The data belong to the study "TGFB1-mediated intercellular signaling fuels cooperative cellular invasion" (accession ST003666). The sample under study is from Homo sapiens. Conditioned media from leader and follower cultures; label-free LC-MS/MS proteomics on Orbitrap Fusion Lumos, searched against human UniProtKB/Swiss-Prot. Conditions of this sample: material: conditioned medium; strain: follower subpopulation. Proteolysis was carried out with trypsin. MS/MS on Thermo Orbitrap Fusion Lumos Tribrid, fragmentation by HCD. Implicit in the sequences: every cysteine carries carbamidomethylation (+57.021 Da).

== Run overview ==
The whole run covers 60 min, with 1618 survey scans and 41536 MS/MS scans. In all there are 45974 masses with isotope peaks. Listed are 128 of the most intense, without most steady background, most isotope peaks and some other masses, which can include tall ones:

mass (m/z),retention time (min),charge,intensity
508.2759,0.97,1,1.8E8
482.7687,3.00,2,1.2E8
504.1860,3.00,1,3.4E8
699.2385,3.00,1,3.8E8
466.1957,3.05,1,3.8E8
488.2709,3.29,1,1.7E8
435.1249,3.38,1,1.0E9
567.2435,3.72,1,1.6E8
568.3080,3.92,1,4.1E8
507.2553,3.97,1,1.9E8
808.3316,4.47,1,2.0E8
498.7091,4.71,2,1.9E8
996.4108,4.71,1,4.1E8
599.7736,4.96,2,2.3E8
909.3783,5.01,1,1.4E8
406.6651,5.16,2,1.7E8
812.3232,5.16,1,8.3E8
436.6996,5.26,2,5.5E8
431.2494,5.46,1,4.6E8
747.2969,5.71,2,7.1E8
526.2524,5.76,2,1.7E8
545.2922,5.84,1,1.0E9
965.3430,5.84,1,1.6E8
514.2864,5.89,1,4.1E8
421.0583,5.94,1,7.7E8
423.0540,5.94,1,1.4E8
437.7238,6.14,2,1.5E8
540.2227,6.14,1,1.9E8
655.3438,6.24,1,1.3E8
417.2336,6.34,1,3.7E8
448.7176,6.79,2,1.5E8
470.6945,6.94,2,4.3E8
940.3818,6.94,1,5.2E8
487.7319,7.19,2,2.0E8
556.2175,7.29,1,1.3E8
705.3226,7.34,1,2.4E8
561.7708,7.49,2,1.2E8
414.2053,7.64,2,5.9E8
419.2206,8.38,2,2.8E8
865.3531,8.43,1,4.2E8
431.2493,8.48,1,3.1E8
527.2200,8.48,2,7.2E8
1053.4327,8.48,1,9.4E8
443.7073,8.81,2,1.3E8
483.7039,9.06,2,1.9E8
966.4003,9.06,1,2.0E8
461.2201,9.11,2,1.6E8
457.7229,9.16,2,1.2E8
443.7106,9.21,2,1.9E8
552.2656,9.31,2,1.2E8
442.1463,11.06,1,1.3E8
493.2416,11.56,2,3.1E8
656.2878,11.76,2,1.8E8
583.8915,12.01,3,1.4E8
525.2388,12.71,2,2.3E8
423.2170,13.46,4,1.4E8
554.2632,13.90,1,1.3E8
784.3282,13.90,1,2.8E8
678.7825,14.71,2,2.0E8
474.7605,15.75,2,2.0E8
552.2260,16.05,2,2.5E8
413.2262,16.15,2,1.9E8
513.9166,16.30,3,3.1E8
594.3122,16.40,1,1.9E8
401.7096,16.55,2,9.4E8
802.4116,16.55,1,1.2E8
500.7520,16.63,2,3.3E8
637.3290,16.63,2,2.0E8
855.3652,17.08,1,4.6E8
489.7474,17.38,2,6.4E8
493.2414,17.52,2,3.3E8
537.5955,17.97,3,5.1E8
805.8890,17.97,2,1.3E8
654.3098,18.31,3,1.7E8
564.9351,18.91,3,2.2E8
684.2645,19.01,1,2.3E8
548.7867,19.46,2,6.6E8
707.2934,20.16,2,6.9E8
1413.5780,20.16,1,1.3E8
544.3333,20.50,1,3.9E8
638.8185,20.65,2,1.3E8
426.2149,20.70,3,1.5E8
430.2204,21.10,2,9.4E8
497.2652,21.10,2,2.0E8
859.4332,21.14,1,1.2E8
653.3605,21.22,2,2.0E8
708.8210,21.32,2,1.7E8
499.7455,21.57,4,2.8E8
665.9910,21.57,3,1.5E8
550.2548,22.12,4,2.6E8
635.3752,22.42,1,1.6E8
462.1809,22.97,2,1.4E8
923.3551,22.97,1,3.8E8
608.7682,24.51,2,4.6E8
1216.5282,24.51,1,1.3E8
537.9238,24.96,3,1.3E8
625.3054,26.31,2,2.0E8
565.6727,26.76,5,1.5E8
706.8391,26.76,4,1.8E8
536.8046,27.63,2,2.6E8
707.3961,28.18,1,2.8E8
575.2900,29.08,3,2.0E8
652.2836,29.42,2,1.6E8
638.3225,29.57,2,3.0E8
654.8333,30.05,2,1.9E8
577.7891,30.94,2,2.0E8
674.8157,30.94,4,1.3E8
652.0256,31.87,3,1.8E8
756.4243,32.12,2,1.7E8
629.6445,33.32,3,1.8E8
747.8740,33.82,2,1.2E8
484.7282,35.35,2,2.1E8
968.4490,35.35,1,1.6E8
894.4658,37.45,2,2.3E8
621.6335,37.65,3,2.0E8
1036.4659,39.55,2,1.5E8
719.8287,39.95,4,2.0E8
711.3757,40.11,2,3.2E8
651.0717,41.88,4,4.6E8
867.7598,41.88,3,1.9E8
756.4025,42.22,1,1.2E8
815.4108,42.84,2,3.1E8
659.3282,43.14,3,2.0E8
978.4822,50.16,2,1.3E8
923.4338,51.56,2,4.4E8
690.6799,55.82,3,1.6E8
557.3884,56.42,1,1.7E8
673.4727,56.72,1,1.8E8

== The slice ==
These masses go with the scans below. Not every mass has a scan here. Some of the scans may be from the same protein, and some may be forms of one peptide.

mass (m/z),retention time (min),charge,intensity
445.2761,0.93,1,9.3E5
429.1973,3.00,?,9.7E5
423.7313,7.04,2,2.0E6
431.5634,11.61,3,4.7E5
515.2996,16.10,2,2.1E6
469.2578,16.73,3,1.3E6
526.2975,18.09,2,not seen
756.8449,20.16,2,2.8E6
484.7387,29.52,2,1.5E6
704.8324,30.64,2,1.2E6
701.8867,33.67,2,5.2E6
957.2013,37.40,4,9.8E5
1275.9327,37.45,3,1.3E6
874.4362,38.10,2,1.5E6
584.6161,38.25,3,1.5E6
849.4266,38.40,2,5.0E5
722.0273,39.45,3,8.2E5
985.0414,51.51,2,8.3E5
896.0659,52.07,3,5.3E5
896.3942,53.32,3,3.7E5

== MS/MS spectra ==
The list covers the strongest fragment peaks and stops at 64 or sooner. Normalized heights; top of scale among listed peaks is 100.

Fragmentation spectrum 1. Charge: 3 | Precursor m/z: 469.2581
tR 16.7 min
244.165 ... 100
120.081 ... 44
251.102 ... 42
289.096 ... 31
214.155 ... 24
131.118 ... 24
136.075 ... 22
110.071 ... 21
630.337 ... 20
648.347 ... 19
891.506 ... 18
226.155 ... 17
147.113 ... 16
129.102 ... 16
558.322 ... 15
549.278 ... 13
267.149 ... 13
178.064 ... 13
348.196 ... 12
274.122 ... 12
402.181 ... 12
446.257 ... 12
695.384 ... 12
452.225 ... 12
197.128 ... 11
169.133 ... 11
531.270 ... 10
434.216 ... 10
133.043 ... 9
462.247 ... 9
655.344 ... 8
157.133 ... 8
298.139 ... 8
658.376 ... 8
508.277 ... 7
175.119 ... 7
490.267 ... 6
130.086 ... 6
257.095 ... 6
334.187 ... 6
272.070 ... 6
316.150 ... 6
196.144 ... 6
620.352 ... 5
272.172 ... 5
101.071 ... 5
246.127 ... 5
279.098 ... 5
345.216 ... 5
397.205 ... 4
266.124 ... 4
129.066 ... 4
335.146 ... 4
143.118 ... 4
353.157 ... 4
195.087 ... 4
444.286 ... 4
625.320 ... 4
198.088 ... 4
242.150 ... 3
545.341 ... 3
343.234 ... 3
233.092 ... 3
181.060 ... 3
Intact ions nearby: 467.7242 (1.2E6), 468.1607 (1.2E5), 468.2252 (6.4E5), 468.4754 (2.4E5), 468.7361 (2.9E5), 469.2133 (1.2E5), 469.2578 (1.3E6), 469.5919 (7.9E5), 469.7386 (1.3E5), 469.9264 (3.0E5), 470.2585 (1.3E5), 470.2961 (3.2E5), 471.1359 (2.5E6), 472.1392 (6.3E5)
Fragment assignments: 147.113 y1 +K, 244.165 y2 +P, 343.234 y3 +V, 558.322 y6 +GAS, 695.384 y7 +H, 348.196 y7²⁺, 891.506 y9 +PV, 446.257 y9²⁺, 274.122 b2 +LC, 402.181 b3 +Q, 630.337 b12²⁺, 129.102 y1-H2O, 130.086 y1-NH3, 226.155 y2-H2O, 242.150 y5-H2O²⁺, 246.127 a2, 266.124 int(HGA), 334.187 int(PVH), 353.157 int(HGAS), 462.247 int(PVHGA), 549.278 int(PVHGAS), 101.071 imm. Q, 110.071 imm. H, 133.043 imm. C(cam)
Interpretation: LCQIPVHGASVPK (almost certain, 99%)
From: Latent-transforming growth factor beta-binding protein 1 (LTBP1, Q14766)

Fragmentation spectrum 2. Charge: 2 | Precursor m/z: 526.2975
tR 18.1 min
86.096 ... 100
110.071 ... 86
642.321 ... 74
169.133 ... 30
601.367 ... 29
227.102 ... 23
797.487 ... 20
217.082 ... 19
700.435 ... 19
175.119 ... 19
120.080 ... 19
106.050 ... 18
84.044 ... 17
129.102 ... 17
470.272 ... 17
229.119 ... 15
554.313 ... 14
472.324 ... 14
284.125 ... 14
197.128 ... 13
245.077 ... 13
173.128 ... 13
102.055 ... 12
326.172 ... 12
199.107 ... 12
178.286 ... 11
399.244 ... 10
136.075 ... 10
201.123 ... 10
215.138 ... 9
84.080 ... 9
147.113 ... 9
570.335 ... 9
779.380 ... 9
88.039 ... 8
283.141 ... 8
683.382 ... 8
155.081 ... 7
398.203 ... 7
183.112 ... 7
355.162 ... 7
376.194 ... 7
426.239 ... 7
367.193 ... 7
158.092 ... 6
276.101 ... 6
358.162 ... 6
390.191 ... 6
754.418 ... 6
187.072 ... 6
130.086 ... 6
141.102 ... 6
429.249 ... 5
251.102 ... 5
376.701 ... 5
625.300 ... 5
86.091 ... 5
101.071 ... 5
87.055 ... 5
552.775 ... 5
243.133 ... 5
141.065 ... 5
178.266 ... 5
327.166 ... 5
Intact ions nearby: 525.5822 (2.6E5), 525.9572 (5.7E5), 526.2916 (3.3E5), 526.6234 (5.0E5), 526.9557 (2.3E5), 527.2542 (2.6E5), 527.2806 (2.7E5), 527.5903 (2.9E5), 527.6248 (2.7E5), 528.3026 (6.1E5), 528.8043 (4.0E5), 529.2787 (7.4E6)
Fragment assignments: 175.119 y1 +R, 470.272 y4 +PTP, 683.382 y6 +NV, 754.418 y7 +A, 426.239 y8²⁺ +P, 201.123 b2 +SL, 158.092 y1-NH3, 183.112 b2-H2O, 173.128 a2, 283.141 int(PAN), 86.096 imm. L/I, 87.055 imm. N
Interpretation: SLPANVPTPR (more likely than not, 80%)
From: Cleavage stimulation factor subunit 2 (CSTF2, P33240), if the peptide is right

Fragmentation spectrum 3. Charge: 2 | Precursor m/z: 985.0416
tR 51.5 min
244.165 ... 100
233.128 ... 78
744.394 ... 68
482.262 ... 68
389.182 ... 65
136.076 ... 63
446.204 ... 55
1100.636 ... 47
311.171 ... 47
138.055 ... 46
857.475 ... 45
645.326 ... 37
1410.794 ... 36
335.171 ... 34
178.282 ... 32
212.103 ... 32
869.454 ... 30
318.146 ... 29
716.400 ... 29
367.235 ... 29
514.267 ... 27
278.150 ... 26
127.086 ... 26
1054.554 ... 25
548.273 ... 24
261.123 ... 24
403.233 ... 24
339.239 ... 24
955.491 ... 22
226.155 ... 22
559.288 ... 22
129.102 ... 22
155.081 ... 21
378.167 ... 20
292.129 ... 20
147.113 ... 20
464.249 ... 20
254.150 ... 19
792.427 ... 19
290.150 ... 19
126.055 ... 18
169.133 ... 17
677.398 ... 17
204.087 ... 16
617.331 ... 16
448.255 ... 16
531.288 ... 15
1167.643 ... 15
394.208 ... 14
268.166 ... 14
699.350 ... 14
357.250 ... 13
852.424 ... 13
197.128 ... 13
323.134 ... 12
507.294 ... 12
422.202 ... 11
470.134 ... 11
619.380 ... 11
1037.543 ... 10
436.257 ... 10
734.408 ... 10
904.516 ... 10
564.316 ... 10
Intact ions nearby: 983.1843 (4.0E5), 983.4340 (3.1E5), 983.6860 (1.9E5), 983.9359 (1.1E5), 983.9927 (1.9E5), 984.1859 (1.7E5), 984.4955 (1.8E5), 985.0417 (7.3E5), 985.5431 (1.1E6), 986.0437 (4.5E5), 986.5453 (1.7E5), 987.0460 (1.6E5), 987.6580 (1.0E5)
Fragment assignments: 147.113 y1 +K, 244.165 y2 +P, 357.250 y3 +I, 619.380 y5 +YV, 734.408 y6 +D, 904.516 y8 +GI, 1100.636 y10 +PV, 1410.794 y13 +PNV, 268.166 b3 +IGP, 559.288 b5 +YQ, 869.454 b8 +PNV, 129.102 y1-H2O, 226.155 y2-H2O, 339.239 y3-H2O, 716.400 y6-H2O, 852.424 b8-NH3, 254.150 int(PVG), 311.171 int(PNV), 318.146 int(GPY), 367.235 int(PVGI), 378.167 int(DYV), 389.182 int(PYQ), 446.204 int(GPYQ), 482.262 int(PVGID), 507.294 int(PNVPV), 564.316 int(PNVPVG), 645.326 int(PVGIDY), 699.350 int(PYQPNV), 136.076 imm. Y
Interpretation: IGPYQPNVPVGIDYVIPK (almost certain, 99%)
From: Matrin-3 (MATR3, P43243)

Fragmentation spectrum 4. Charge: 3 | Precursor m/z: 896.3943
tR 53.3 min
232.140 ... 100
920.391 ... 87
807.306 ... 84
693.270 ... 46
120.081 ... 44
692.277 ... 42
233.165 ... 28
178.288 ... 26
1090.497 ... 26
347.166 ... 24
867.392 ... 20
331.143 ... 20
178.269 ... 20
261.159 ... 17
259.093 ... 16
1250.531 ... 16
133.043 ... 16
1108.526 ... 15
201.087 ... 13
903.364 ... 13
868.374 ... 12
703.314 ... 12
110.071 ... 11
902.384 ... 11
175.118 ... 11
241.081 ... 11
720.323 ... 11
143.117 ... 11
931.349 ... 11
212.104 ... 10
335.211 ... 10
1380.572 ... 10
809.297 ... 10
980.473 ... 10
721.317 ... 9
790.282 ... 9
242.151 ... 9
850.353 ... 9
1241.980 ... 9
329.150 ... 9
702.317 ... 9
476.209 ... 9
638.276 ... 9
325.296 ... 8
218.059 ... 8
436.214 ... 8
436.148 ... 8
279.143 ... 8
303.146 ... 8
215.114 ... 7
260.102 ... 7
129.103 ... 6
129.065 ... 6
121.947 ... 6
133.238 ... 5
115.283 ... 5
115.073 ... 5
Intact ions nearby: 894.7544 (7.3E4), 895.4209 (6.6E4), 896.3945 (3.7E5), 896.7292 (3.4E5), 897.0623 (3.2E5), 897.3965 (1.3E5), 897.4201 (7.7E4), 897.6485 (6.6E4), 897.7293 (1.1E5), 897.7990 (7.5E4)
Fragment assignments: 175.118 y1 +R, 232.140 y2 +G, 347.166 y3 +N[Deamidated], 476.209 y4 +E, 693.270 y6 +GC, 807.306 y7 +N, 920.391 y8 +L, 1090.497 y10 +GI, 1250.531 y11 +C, 261.159 b2 +FL, 867.392 b7, 980.473 b8 +L, 1108.526 b9 +Q, 215.114 y2-NH3, 790.282 y7-NH3, 902.384 y8-H2O, 903.364 y8-NH3, 720.323 b6-H2O, 721.317 b6-NH3, 850.353 b7-NH3, 233.165 a2, 201.087 int(AE), 218.059 int(CG), 241.081 int(EE-H2O), 242.151 int(LQ), 259.093 int(EE), 331.143 int(CGI), 120.081 imm. F, 133.043 imm. C(cam)
Interpretation: FLNSFEELQAEECGILNGCEN[Deamidated]GR (almost certain, 99%)
From: Latent-transforming growth factor beta-binding protein 1 (LTBP1, Q14766)

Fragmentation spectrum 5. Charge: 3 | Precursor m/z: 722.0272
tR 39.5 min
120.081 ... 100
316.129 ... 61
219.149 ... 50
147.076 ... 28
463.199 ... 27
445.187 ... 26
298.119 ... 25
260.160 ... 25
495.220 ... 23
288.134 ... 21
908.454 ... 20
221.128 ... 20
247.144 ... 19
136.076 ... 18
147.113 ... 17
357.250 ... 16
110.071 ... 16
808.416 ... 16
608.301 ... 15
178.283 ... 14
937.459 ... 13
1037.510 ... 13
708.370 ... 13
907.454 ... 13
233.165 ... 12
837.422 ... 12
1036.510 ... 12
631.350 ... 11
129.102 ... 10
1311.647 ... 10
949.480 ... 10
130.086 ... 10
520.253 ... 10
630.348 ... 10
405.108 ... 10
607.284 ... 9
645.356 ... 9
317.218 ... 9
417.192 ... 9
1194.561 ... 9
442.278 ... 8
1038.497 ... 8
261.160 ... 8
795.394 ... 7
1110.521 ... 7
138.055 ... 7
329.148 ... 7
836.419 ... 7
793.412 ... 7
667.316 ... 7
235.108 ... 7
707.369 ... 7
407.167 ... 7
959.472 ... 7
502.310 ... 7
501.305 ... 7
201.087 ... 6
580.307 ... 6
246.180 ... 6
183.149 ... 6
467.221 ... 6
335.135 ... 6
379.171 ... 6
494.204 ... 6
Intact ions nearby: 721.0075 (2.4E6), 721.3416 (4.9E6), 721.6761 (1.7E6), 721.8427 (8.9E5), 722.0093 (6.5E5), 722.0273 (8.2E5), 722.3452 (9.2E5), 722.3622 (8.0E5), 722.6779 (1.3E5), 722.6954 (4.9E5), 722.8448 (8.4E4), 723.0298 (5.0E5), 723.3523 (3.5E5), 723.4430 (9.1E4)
Fragment assignments: 147.113 y1 +K, 246.180 y2 +V, 317.218 y3 +A, 645.356 y6 +AQE, 808.416 y7 +Y, 937.459 y8 +E, 1311.647 y11 +FQV, 959.472 y17²⁺, 247.144 b2 +VF, 129.102 y1-H2O, 130.086 y1-NH3, 907.454 y16-NH3²⁺, 1110.521 b10-H2O, 219.149 a2, 329.148 int(AQE), 407.167 int(PDGH), 520.253 int(PDGHL), 667.316 int(PDGHLF), 110.071 imm. H, 120.081 imm. F, 136.076 imm. Y
Interpretation: VFSPDGHLFQVEYAQEAVK (highly likely, 90%)
From: Proteasome subunit alpha type-7 (PSMA7, O14818) (or a close relative)

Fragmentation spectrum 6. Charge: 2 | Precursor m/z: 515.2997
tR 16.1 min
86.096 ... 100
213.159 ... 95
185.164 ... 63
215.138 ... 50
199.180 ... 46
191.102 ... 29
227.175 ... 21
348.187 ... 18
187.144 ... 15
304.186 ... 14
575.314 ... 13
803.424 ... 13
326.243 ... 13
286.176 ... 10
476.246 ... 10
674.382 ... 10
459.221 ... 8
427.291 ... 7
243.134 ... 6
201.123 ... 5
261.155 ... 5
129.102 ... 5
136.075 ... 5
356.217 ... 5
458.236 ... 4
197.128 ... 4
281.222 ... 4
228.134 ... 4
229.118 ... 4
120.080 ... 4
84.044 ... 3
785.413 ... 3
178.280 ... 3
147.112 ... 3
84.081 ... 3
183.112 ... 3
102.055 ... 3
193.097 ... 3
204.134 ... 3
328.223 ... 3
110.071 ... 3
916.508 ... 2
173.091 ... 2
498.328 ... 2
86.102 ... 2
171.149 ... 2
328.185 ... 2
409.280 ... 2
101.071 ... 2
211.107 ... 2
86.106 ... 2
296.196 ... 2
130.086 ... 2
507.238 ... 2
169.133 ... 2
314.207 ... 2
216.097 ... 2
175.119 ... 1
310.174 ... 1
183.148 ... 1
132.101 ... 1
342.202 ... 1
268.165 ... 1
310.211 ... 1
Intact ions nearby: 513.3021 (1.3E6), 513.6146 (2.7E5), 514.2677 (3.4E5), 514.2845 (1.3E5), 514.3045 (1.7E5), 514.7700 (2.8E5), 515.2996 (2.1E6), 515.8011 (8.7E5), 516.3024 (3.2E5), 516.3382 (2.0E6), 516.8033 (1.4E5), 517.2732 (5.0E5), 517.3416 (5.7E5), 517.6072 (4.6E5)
Fragment assignments: 147.112 y1 +K, 204.134 y2 +G, 261.155 y3 +G, 348.187 y4 +S, 476.246 y5 +Q, 575.314 y6 +V, 674.382 y7 +V, 803.424 y8 +E, 916.508 y9 +L, 227.175 b2 +LL, 356.217 b3 +E, 129.102 y1-H2O, 130.086 y1-NH3, 458.236 y5-H2O, 459.221 y5-NH3, 785.413 y8-H2O, 199.180 a2, 328.223 a3, 201.123 int(EV-CO), 211.107 int(EV-H2O), 215.138 int(LE-CO), 216.097 int(QS), 228.134 int(VQ), 229.118 int(EV), 243.134 int(LE), 310.174 int(EVV-H2O), 328.185 int(EVV), 342.202 int(LEV), 84.044 imm. E-H2O, 84.081 imm. K-NH3, 86.096 imm. L/I, 101.071 imm. Q, 102.055 imm. E
Interpretation: LLEVVQSGGK (almost certain, 99%)
From: Proteasome subunit alpha type-7 (PSMA7, O14818) (or a close relative)

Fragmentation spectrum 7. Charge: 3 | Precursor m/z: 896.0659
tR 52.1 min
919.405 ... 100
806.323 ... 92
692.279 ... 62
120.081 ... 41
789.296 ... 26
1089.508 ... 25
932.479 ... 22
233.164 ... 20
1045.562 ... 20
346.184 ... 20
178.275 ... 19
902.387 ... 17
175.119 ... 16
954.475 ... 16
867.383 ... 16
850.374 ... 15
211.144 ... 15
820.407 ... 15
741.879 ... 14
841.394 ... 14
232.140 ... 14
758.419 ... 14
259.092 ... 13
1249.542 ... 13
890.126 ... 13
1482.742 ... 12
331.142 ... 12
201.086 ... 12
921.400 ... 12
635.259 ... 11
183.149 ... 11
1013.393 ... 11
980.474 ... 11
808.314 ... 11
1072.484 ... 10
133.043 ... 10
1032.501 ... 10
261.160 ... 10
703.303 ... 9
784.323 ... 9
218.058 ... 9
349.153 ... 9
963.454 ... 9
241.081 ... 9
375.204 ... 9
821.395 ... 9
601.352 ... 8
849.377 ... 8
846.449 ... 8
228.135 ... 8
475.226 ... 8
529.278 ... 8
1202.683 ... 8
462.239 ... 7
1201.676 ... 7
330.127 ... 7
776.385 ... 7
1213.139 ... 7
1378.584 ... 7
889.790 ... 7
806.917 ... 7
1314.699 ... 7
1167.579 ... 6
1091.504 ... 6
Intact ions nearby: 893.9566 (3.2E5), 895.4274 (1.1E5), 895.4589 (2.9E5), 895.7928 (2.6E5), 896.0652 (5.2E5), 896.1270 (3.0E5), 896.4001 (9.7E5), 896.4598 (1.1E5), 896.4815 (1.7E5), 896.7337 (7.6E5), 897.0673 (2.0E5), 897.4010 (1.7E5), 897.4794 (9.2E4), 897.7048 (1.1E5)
Compared with scan 4, the neutral mass is about 0.99 Da lighter. Recurring here: that scan's b2, b7, b8, y1 and y2. Moved by the same mass: that scan's y3 to 346.184, y4 to 475.226, y6 to 692.279, y7 to 806.323, y8 to 919.405.
Fragment assignments: 175.119 y1 +R, 232.140 y2 +G, 346.184 y3 +N, 475.226 y4 +E, 635.259 y5 +C, 692.279 y6 +G, 806.323 y7 +N, 919.405 y8 +L, 1089.508 y10 +GI, 1249.542 y11 +C, 1378.584 y12 +E, 261.160 b2 +FL, 375.204 b3 +N, 462.239 b4 +S, 867.383 b7 +FEE, 980.474 b8 +L, 789.296 y7-NH3, 902.387 y8-NH3, 1072.484 y10-NH3, 849.377 b7-H2O, 963.454 b8-NH3, 1091.504 b9-NH3, 233.164 a2, 201.086 int(AE), 218.058 int(CG), 228.135 int(LN), 241.081 int(EE-H2O), 259.092 int(EE), 330.127 int(AEE), 331.142 int(CGI), 349.153 int(NSF), 120.081 imm. F, 133.043 imm. C(cam)
Interpretation: FLNSFEELQAEECGILNGCENGR (almost certain, 99%)
From: Latent-transforming growth factor beta-binding protein 1 (LTBP1, Q14766)

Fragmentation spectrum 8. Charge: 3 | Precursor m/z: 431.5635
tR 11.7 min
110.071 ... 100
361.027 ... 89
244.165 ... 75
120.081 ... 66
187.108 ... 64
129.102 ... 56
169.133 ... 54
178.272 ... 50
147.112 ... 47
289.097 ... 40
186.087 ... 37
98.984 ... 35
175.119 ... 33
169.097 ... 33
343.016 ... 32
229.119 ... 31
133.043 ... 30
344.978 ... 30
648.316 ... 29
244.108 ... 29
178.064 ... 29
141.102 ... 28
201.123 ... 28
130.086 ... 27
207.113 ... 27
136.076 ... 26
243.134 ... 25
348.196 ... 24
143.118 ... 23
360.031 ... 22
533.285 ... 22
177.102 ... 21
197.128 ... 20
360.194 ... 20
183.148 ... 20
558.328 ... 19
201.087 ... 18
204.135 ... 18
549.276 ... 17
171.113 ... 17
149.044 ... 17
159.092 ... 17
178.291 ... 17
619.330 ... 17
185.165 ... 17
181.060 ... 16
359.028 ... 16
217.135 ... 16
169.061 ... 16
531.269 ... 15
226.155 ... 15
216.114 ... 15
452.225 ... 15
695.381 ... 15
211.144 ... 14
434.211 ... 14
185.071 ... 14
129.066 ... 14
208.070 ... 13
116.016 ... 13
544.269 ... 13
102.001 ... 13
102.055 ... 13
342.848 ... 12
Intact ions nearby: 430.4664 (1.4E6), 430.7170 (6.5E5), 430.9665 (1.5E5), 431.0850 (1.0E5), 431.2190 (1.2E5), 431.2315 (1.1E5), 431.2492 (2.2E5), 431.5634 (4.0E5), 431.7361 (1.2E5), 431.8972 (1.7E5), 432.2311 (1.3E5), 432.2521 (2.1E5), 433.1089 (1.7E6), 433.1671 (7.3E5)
Against scan 1, the neutral mass is about 113.08 Da lighter. Recurring here: scan 1's y1, y2, y6, y7 and y7²⁺. Moved by the same mass: scan 1's b3 to 289.097 (b2 here).
Fragment assignments: 147.112 y1 +K, 244.165 y2 +P, 558.328 y6, 695.381 y7 +H, 348.196 y7²⁺, 289.097 b2 +CQ, 129.102 y1-H2O, 130.086 y1-NH3, 226.155 y2-H2O, 133.043 a1, 549.276 int(PVHGAS), 110.071 imm. H
Interpretation: CQIPVHGASVPK (more likely than not, 80%)
From: Latent-transforming growth factor beta-binding protein 1 (LTBP1, Q14766), if the peptide is right

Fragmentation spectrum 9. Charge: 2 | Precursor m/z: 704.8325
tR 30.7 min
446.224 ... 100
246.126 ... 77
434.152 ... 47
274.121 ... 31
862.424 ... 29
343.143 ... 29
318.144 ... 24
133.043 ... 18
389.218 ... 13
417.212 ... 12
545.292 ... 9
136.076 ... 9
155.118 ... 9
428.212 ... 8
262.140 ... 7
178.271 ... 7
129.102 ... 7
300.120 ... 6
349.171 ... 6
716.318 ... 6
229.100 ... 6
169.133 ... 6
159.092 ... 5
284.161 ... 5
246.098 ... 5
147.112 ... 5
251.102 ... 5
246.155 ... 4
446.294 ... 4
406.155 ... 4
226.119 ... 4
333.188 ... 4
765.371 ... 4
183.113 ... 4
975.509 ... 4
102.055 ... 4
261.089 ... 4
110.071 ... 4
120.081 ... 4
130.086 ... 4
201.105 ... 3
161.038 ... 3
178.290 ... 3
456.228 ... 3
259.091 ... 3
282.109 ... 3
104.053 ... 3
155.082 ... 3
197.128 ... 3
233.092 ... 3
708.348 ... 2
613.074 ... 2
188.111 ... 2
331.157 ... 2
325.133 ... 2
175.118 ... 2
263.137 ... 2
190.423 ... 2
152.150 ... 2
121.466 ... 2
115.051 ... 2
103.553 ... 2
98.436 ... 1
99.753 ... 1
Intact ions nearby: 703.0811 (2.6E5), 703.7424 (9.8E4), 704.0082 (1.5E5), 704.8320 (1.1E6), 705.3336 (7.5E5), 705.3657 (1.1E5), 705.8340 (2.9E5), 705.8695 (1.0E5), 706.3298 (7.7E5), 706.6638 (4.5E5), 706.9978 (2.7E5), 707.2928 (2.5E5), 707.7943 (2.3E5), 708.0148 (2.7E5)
Fragment assignments: 147.112 y1 +K, 262.140 y2 +D, 349.171 y3 +S, 446.224 y4 +P, 545.292 y5 +V, 708.348 y6 +Y, 765.371 y7 +G, 862.424 y8 +P, 975.509 y9 +L, 274.121 b2 +CL, 434.152 b3 +C, 129.102 y1-H2O, 130.086 y1-NH3, 331.157 y3-H2O, 428.212 y4-H2O, 133.043 a1, 246.126 a2, 406.155 a3, 155.082 int(PG), 169.133 int(VP-CO), 197.128 int(VP), 263.137 int(YV), 282.109 int(PSD-H2O), 284.161 int(VPS), 300.120 int(PSD), 318.144 int(PGY), 417.212 int(PGYV), 136.076 imm. Y
Interpretation: CLCLPGYVPSDK (almost certain, 99%)
From: Latent-transforming growth factor beta-binding protein 1 (LTBP1, Q14766)

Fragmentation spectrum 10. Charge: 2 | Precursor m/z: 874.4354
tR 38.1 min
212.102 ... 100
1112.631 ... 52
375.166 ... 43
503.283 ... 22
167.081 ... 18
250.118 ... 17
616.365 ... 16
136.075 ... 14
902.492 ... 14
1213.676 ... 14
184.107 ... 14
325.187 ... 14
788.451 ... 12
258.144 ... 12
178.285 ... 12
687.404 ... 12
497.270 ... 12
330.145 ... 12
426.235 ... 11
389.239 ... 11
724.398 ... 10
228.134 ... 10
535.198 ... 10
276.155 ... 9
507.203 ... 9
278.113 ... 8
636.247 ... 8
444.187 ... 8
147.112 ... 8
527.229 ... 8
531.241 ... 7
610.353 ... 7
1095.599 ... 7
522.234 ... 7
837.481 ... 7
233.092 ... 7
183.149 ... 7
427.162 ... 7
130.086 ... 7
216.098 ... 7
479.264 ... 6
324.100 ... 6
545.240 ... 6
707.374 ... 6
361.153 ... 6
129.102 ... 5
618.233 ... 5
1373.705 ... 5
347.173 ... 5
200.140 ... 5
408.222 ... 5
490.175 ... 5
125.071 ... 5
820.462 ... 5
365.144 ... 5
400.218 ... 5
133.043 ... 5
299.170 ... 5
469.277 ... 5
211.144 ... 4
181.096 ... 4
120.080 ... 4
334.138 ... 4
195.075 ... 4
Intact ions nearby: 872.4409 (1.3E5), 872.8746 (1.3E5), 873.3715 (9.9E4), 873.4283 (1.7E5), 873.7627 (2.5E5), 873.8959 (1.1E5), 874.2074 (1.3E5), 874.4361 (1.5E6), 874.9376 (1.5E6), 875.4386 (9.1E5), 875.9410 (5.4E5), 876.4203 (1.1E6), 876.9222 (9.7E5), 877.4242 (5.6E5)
Fragment assignments: 147.112 y1 +K, 276.155 y2 +E, 389.239 y3 +L, 503.283 y4 +N, 616.365 y5 +L, 687.404 y6 +A, 788.451 y7 +T, 902.492 y8 +N, 1112.631 y10 +PL, 1213.676 y11 +T, 1373.705 y12 +C, 212.102 b2 +PN, 375.166 b3 +Y, 535.198 b4 +C, 636.247 b5 +T, 129.102 y1-H2O, 130.086 y1-NH3, 258.144 y2-H2O, 1095.599 y10-NH3, 195.075 b2-NH3, 618.233 b5-H2O, 184.107 a2, 347.173 a3, 507.203 a4, 183.149 int(PL-CO), 200.140 int(LN-CO), 211.144 int(PL), 216.098 int(NT), 228.134 int(LN), 250.118 int(NY-CO), 278.113 int(NY), 299.170 int(ALN), 324.100 int(YC), 325.187 int(PLN), 400.218 int(LNTA), 426.235 int(TPLN), 497.270 int(PLNTA), 610.353 int(PLNTAL), 133.043 imm. C(cam), 136.075 imm. Y
Interpretation: PNYCTPLNTALNLEK (almost certain, 99%)
From: Latent-transforming growth factor beta-binding protein 1 (LTBP1, Q14766)

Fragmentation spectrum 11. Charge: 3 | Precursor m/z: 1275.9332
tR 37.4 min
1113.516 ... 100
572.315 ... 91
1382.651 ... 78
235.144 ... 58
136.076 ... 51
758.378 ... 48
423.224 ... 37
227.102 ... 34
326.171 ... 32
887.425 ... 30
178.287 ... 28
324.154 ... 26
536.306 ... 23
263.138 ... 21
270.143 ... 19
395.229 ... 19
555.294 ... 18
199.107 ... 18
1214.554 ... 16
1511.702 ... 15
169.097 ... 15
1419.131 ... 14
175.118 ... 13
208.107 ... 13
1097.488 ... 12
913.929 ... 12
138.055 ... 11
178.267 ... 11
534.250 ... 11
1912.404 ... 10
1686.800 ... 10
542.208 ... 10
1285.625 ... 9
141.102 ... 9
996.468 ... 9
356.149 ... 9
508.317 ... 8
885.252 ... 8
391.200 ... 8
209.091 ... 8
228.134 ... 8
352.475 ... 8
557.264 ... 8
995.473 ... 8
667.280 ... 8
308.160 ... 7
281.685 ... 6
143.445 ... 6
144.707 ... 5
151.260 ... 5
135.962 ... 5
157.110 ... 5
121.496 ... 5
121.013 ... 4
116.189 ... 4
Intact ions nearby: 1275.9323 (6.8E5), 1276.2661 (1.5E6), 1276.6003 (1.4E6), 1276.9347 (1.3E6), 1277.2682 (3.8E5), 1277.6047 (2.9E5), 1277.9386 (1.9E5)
Fragment assignments: 175.118 y1 +R, 572.315 y5, 758.378 y7 +GE, 887.425 y8 +E, 1113.516 y10 +PE, 557.264 y10²⁺, 1214.554 y11 +T, 1285.625 y12 +A, 1382.651 y13 +P, 1511.702 y14 +E, 263.138 b2 +YV, 391.200 b3 +Q, 157.110 y1-H2O, 555.294 y5-NH3, 235.144 a2, 141.102 int(PA-CO), 169.097 int(PA), 199.107 int(TP), 209.091 int(PE-H2O), 227.102 int(PE), 228.134 int(VQ), 270.143 int(PAT), 308.160 int(PEV-H2O), 324.154 int(PPE), 326.171 int(PEV), 423.224 int(PPEV), 536.306 int(PPEVI), 542.208 int(PEEGE), 136.076 imm. Y
Interpretation: YVQPPEVIGPM[Oxidation]RPEQFSDEVEPATPEEGEPATQR (highly likely, 90%)
From: G antigen 5 (GAGE5, Q13069) (or a close relative)

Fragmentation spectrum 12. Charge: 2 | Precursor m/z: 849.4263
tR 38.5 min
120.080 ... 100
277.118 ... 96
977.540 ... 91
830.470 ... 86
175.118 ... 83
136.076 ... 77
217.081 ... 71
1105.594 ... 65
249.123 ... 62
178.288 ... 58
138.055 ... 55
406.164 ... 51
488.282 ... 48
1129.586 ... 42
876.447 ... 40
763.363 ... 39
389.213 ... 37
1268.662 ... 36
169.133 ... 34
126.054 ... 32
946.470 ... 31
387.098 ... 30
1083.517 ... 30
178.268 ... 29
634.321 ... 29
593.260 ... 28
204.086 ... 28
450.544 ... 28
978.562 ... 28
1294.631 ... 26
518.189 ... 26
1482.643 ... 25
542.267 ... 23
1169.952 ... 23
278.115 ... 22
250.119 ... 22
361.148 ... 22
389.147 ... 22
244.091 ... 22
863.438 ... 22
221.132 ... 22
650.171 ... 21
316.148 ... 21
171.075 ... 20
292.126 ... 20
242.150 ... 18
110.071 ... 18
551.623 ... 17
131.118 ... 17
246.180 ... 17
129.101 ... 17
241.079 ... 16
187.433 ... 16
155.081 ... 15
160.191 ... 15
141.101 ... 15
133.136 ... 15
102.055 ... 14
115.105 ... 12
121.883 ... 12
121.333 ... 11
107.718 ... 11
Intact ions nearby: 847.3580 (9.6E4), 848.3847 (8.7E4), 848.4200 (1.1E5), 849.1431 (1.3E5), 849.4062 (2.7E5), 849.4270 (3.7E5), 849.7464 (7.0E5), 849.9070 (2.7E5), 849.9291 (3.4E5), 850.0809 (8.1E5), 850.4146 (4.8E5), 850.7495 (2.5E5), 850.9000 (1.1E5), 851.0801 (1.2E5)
Fragment assignments: 175.118 y1 +R, 389.213 y3 +VD, 488.282 y4 +V, 830.470 y7 +TQI, 977.540 y8 +F, 1105.594 y9 +Q, 1268.662 y10 +Y, 217.081 b2 +TD, 316.148 b3 +V, 593.260 b5 +NY, 120.080 imm. F, 136.076 imm. Y
Interpretation: TDVNYQFTQIVVDR (almost certain, 99%)
From: Semaphorin-3A (SEMA3A, Q14563)

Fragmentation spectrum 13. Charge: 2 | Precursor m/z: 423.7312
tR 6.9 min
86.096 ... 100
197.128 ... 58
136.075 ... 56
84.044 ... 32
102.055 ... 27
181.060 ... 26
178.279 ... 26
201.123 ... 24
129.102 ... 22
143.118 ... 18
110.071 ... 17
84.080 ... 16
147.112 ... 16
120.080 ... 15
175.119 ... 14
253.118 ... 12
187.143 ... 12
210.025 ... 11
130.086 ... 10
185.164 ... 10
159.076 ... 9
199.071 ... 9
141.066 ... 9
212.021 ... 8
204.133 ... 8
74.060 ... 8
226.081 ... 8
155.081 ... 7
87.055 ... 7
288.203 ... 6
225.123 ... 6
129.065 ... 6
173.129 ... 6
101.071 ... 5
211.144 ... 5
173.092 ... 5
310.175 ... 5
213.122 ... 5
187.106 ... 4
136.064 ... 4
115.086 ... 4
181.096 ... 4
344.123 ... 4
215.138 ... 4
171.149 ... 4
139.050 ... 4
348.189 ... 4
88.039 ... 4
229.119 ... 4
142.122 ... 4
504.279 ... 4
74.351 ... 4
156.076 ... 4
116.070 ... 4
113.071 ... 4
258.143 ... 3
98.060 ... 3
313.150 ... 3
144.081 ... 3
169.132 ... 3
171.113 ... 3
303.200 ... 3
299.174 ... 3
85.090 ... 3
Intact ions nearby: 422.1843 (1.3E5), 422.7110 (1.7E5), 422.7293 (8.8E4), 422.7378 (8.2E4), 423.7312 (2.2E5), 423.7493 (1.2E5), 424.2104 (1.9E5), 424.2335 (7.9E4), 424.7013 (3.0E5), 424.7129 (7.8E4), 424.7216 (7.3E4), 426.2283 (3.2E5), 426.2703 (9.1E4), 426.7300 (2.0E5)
Fragment assignments: 147.112 y1 +K, 204.133 y2 +G, 303.200 y3 +V, 215.138 b2 +TL, 129.102 y1-H2O, 130.086 y1-NH3, 187.106 y2-NH3, 197.128 b2-H2O, 74.060 a1, 187.143 a2, 84.080 imm. K-NH3, 86.096 imm. L/I, 88.039 imm. D
Interpretation: TLDVDVGK (highly likely, 90%)
From: Integrin alpha-E (ITGAE, P38570)

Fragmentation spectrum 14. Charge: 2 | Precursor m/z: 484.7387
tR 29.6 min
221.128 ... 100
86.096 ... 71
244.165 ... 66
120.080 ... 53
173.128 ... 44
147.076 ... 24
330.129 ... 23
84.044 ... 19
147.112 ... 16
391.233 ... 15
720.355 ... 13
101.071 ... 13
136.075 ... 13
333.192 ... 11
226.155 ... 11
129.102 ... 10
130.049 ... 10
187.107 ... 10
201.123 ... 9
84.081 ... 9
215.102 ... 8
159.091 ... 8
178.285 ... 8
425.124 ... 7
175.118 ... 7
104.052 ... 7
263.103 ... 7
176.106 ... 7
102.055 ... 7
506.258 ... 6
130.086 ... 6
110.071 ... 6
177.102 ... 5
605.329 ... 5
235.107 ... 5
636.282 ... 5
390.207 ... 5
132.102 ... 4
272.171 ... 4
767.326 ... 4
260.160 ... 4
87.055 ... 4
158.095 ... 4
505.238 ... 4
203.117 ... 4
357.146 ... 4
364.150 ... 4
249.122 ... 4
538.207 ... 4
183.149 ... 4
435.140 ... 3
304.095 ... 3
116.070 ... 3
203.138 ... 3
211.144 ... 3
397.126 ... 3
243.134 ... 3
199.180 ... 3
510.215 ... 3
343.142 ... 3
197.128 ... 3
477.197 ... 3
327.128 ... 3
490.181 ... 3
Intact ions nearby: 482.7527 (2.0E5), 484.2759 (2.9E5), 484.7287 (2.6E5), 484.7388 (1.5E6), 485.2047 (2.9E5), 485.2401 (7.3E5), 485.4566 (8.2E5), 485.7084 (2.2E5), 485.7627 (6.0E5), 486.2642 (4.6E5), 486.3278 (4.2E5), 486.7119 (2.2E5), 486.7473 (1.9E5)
Fragment assignments: 147.112 y1 +K, 244.165 y2 +P, 391.233 y3 +F, 506.258 y4 +D, 605.329 y5 +V, 720.355 y6 +D, 249.122 b2 +TF, 364.150 b3 +D, 129.102 y1-H2O, 130.086 y1-NH3, 226.155 y2-H2O, 221.128 a2, 330.129 int(DVD), 477.197 int(FDVD), 84.081 imm. K-NH3, 120.080 imm. F
Interpretation: TFDVDFPK (almost certain, 99%)
From: DnaJ homolog subfamily B member 11 (DNAJB11, Q9UBS4)

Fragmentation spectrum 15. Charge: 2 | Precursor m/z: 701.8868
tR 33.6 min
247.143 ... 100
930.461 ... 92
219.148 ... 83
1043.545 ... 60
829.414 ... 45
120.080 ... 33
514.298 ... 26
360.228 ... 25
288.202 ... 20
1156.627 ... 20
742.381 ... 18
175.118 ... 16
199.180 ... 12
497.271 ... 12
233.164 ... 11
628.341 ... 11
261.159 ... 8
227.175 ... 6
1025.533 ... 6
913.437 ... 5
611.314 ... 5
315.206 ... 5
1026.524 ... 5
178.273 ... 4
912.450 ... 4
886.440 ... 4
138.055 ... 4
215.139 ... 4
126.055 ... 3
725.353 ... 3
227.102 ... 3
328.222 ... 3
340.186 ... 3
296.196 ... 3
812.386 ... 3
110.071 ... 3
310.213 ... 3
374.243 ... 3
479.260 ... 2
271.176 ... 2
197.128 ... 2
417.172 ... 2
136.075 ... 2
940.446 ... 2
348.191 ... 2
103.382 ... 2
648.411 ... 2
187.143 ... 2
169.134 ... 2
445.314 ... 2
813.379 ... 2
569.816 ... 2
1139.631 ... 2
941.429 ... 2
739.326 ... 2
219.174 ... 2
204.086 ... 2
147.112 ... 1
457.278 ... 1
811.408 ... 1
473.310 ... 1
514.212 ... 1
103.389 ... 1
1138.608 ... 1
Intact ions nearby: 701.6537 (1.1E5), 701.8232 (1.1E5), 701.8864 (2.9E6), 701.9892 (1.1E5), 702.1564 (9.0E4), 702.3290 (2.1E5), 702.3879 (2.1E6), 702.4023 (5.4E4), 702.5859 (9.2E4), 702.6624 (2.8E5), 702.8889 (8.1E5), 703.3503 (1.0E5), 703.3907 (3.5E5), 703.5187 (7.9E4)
Fragment assignments: nothing assigned
Interpretation: none found

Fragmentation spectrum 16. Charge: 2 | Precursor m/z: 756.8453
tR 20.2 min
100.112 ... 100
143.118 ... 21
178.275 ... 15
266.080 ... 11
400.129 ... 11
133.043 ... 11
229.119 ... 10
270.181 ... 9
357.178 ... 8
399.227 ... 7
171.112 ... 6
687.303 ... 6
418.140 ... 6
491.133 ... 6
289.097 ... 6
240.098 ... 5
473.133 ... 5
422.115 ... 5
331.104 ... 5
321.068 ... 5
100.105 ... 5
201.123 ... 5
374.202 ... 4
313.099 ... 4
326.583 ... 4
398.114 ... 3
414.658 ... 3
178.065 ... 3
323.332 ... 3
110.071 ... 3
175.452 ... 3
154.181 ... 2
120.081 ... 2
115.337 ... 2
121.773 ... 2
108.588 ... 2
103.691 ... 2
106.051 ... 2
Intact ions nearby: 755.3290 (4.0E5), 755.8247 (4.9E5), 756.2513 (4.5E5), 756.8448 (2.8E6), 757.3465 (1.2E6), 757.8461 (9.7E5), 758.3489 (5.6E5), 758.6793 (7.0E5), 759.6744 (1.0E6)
Fragment assignments: nothing assigned
Interpretation: not identified

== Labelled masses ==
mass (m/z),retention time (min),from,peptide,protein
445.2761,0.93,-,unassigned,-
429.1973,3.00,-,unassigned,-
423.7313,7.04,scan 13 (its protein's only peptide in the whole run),TLDVDVGK,ITGAE (rests on one peptide)
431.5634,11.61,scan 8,CQIPVHGASVPK (uncertain),"LTBP1, if the peptide is right"
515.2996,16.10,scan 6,LLEVVQSGGK,PSMA7 (or a close relative)
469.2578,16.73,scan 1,LCQIPVHGASVPK,LTBP1
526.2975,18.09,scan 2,SLPANVPTPR (uncertain),"CSTF2, if the peptide is right"
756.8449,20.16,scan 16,unassigned,-
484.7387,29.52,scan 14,TFDVDFPK,DNAJB11
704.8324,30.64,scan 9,CLCLPGYVPSDK,LTBP1
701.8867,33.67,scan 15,unassigned,-
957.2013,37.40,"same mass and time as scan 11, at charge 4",YVQPPEVIGPM[Oxidation]RPEQFSDEVEPATPEEGEPATQR,GAGE5 (or a close relative)
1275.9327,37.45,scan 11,YVQPPEVIGPM[Oxidation]RPEQFSDEVEPATPEEGEPATQR,GAGE5 (or a close relative)
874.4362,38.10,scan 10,PNYCTPLNTALNLEK,LTBP1
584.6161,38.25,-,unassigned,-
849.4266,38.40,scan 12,TDVNYQFTQIVVDR,SEMA3A
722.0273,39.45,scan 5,VFSPDGHLFQVEYAQEAVK,PSMA7 (or a close relative)
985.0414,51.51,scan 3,IGPYQPNVPVGIDYVIPK,MATR3
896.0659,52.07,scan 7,FLNSFEELQAEECGILNGCENGR,LTBP1
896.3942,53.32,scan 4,FLNSFEELQAEECGILNGCEN[Deamidated]GR,LTBP1

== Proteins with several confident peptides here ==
- Scans 1, 4, 7, 9 and 10: 4 peptides of Latent-transforming growth factor beta-binding protein 1 (LTBP1, Q14766). These scans cover residues 429-441, 1613-1635 and 1690-1716 of its 1721 residues. Scan 8 may belong here too.
- Scans 5 and 6: 2 peptides of Proteasome subunit alpha type-7 (PSMA7, O14818). These scans cover residues 9-27 and 195-204 of its 248 residues. Each could also come from a close relative.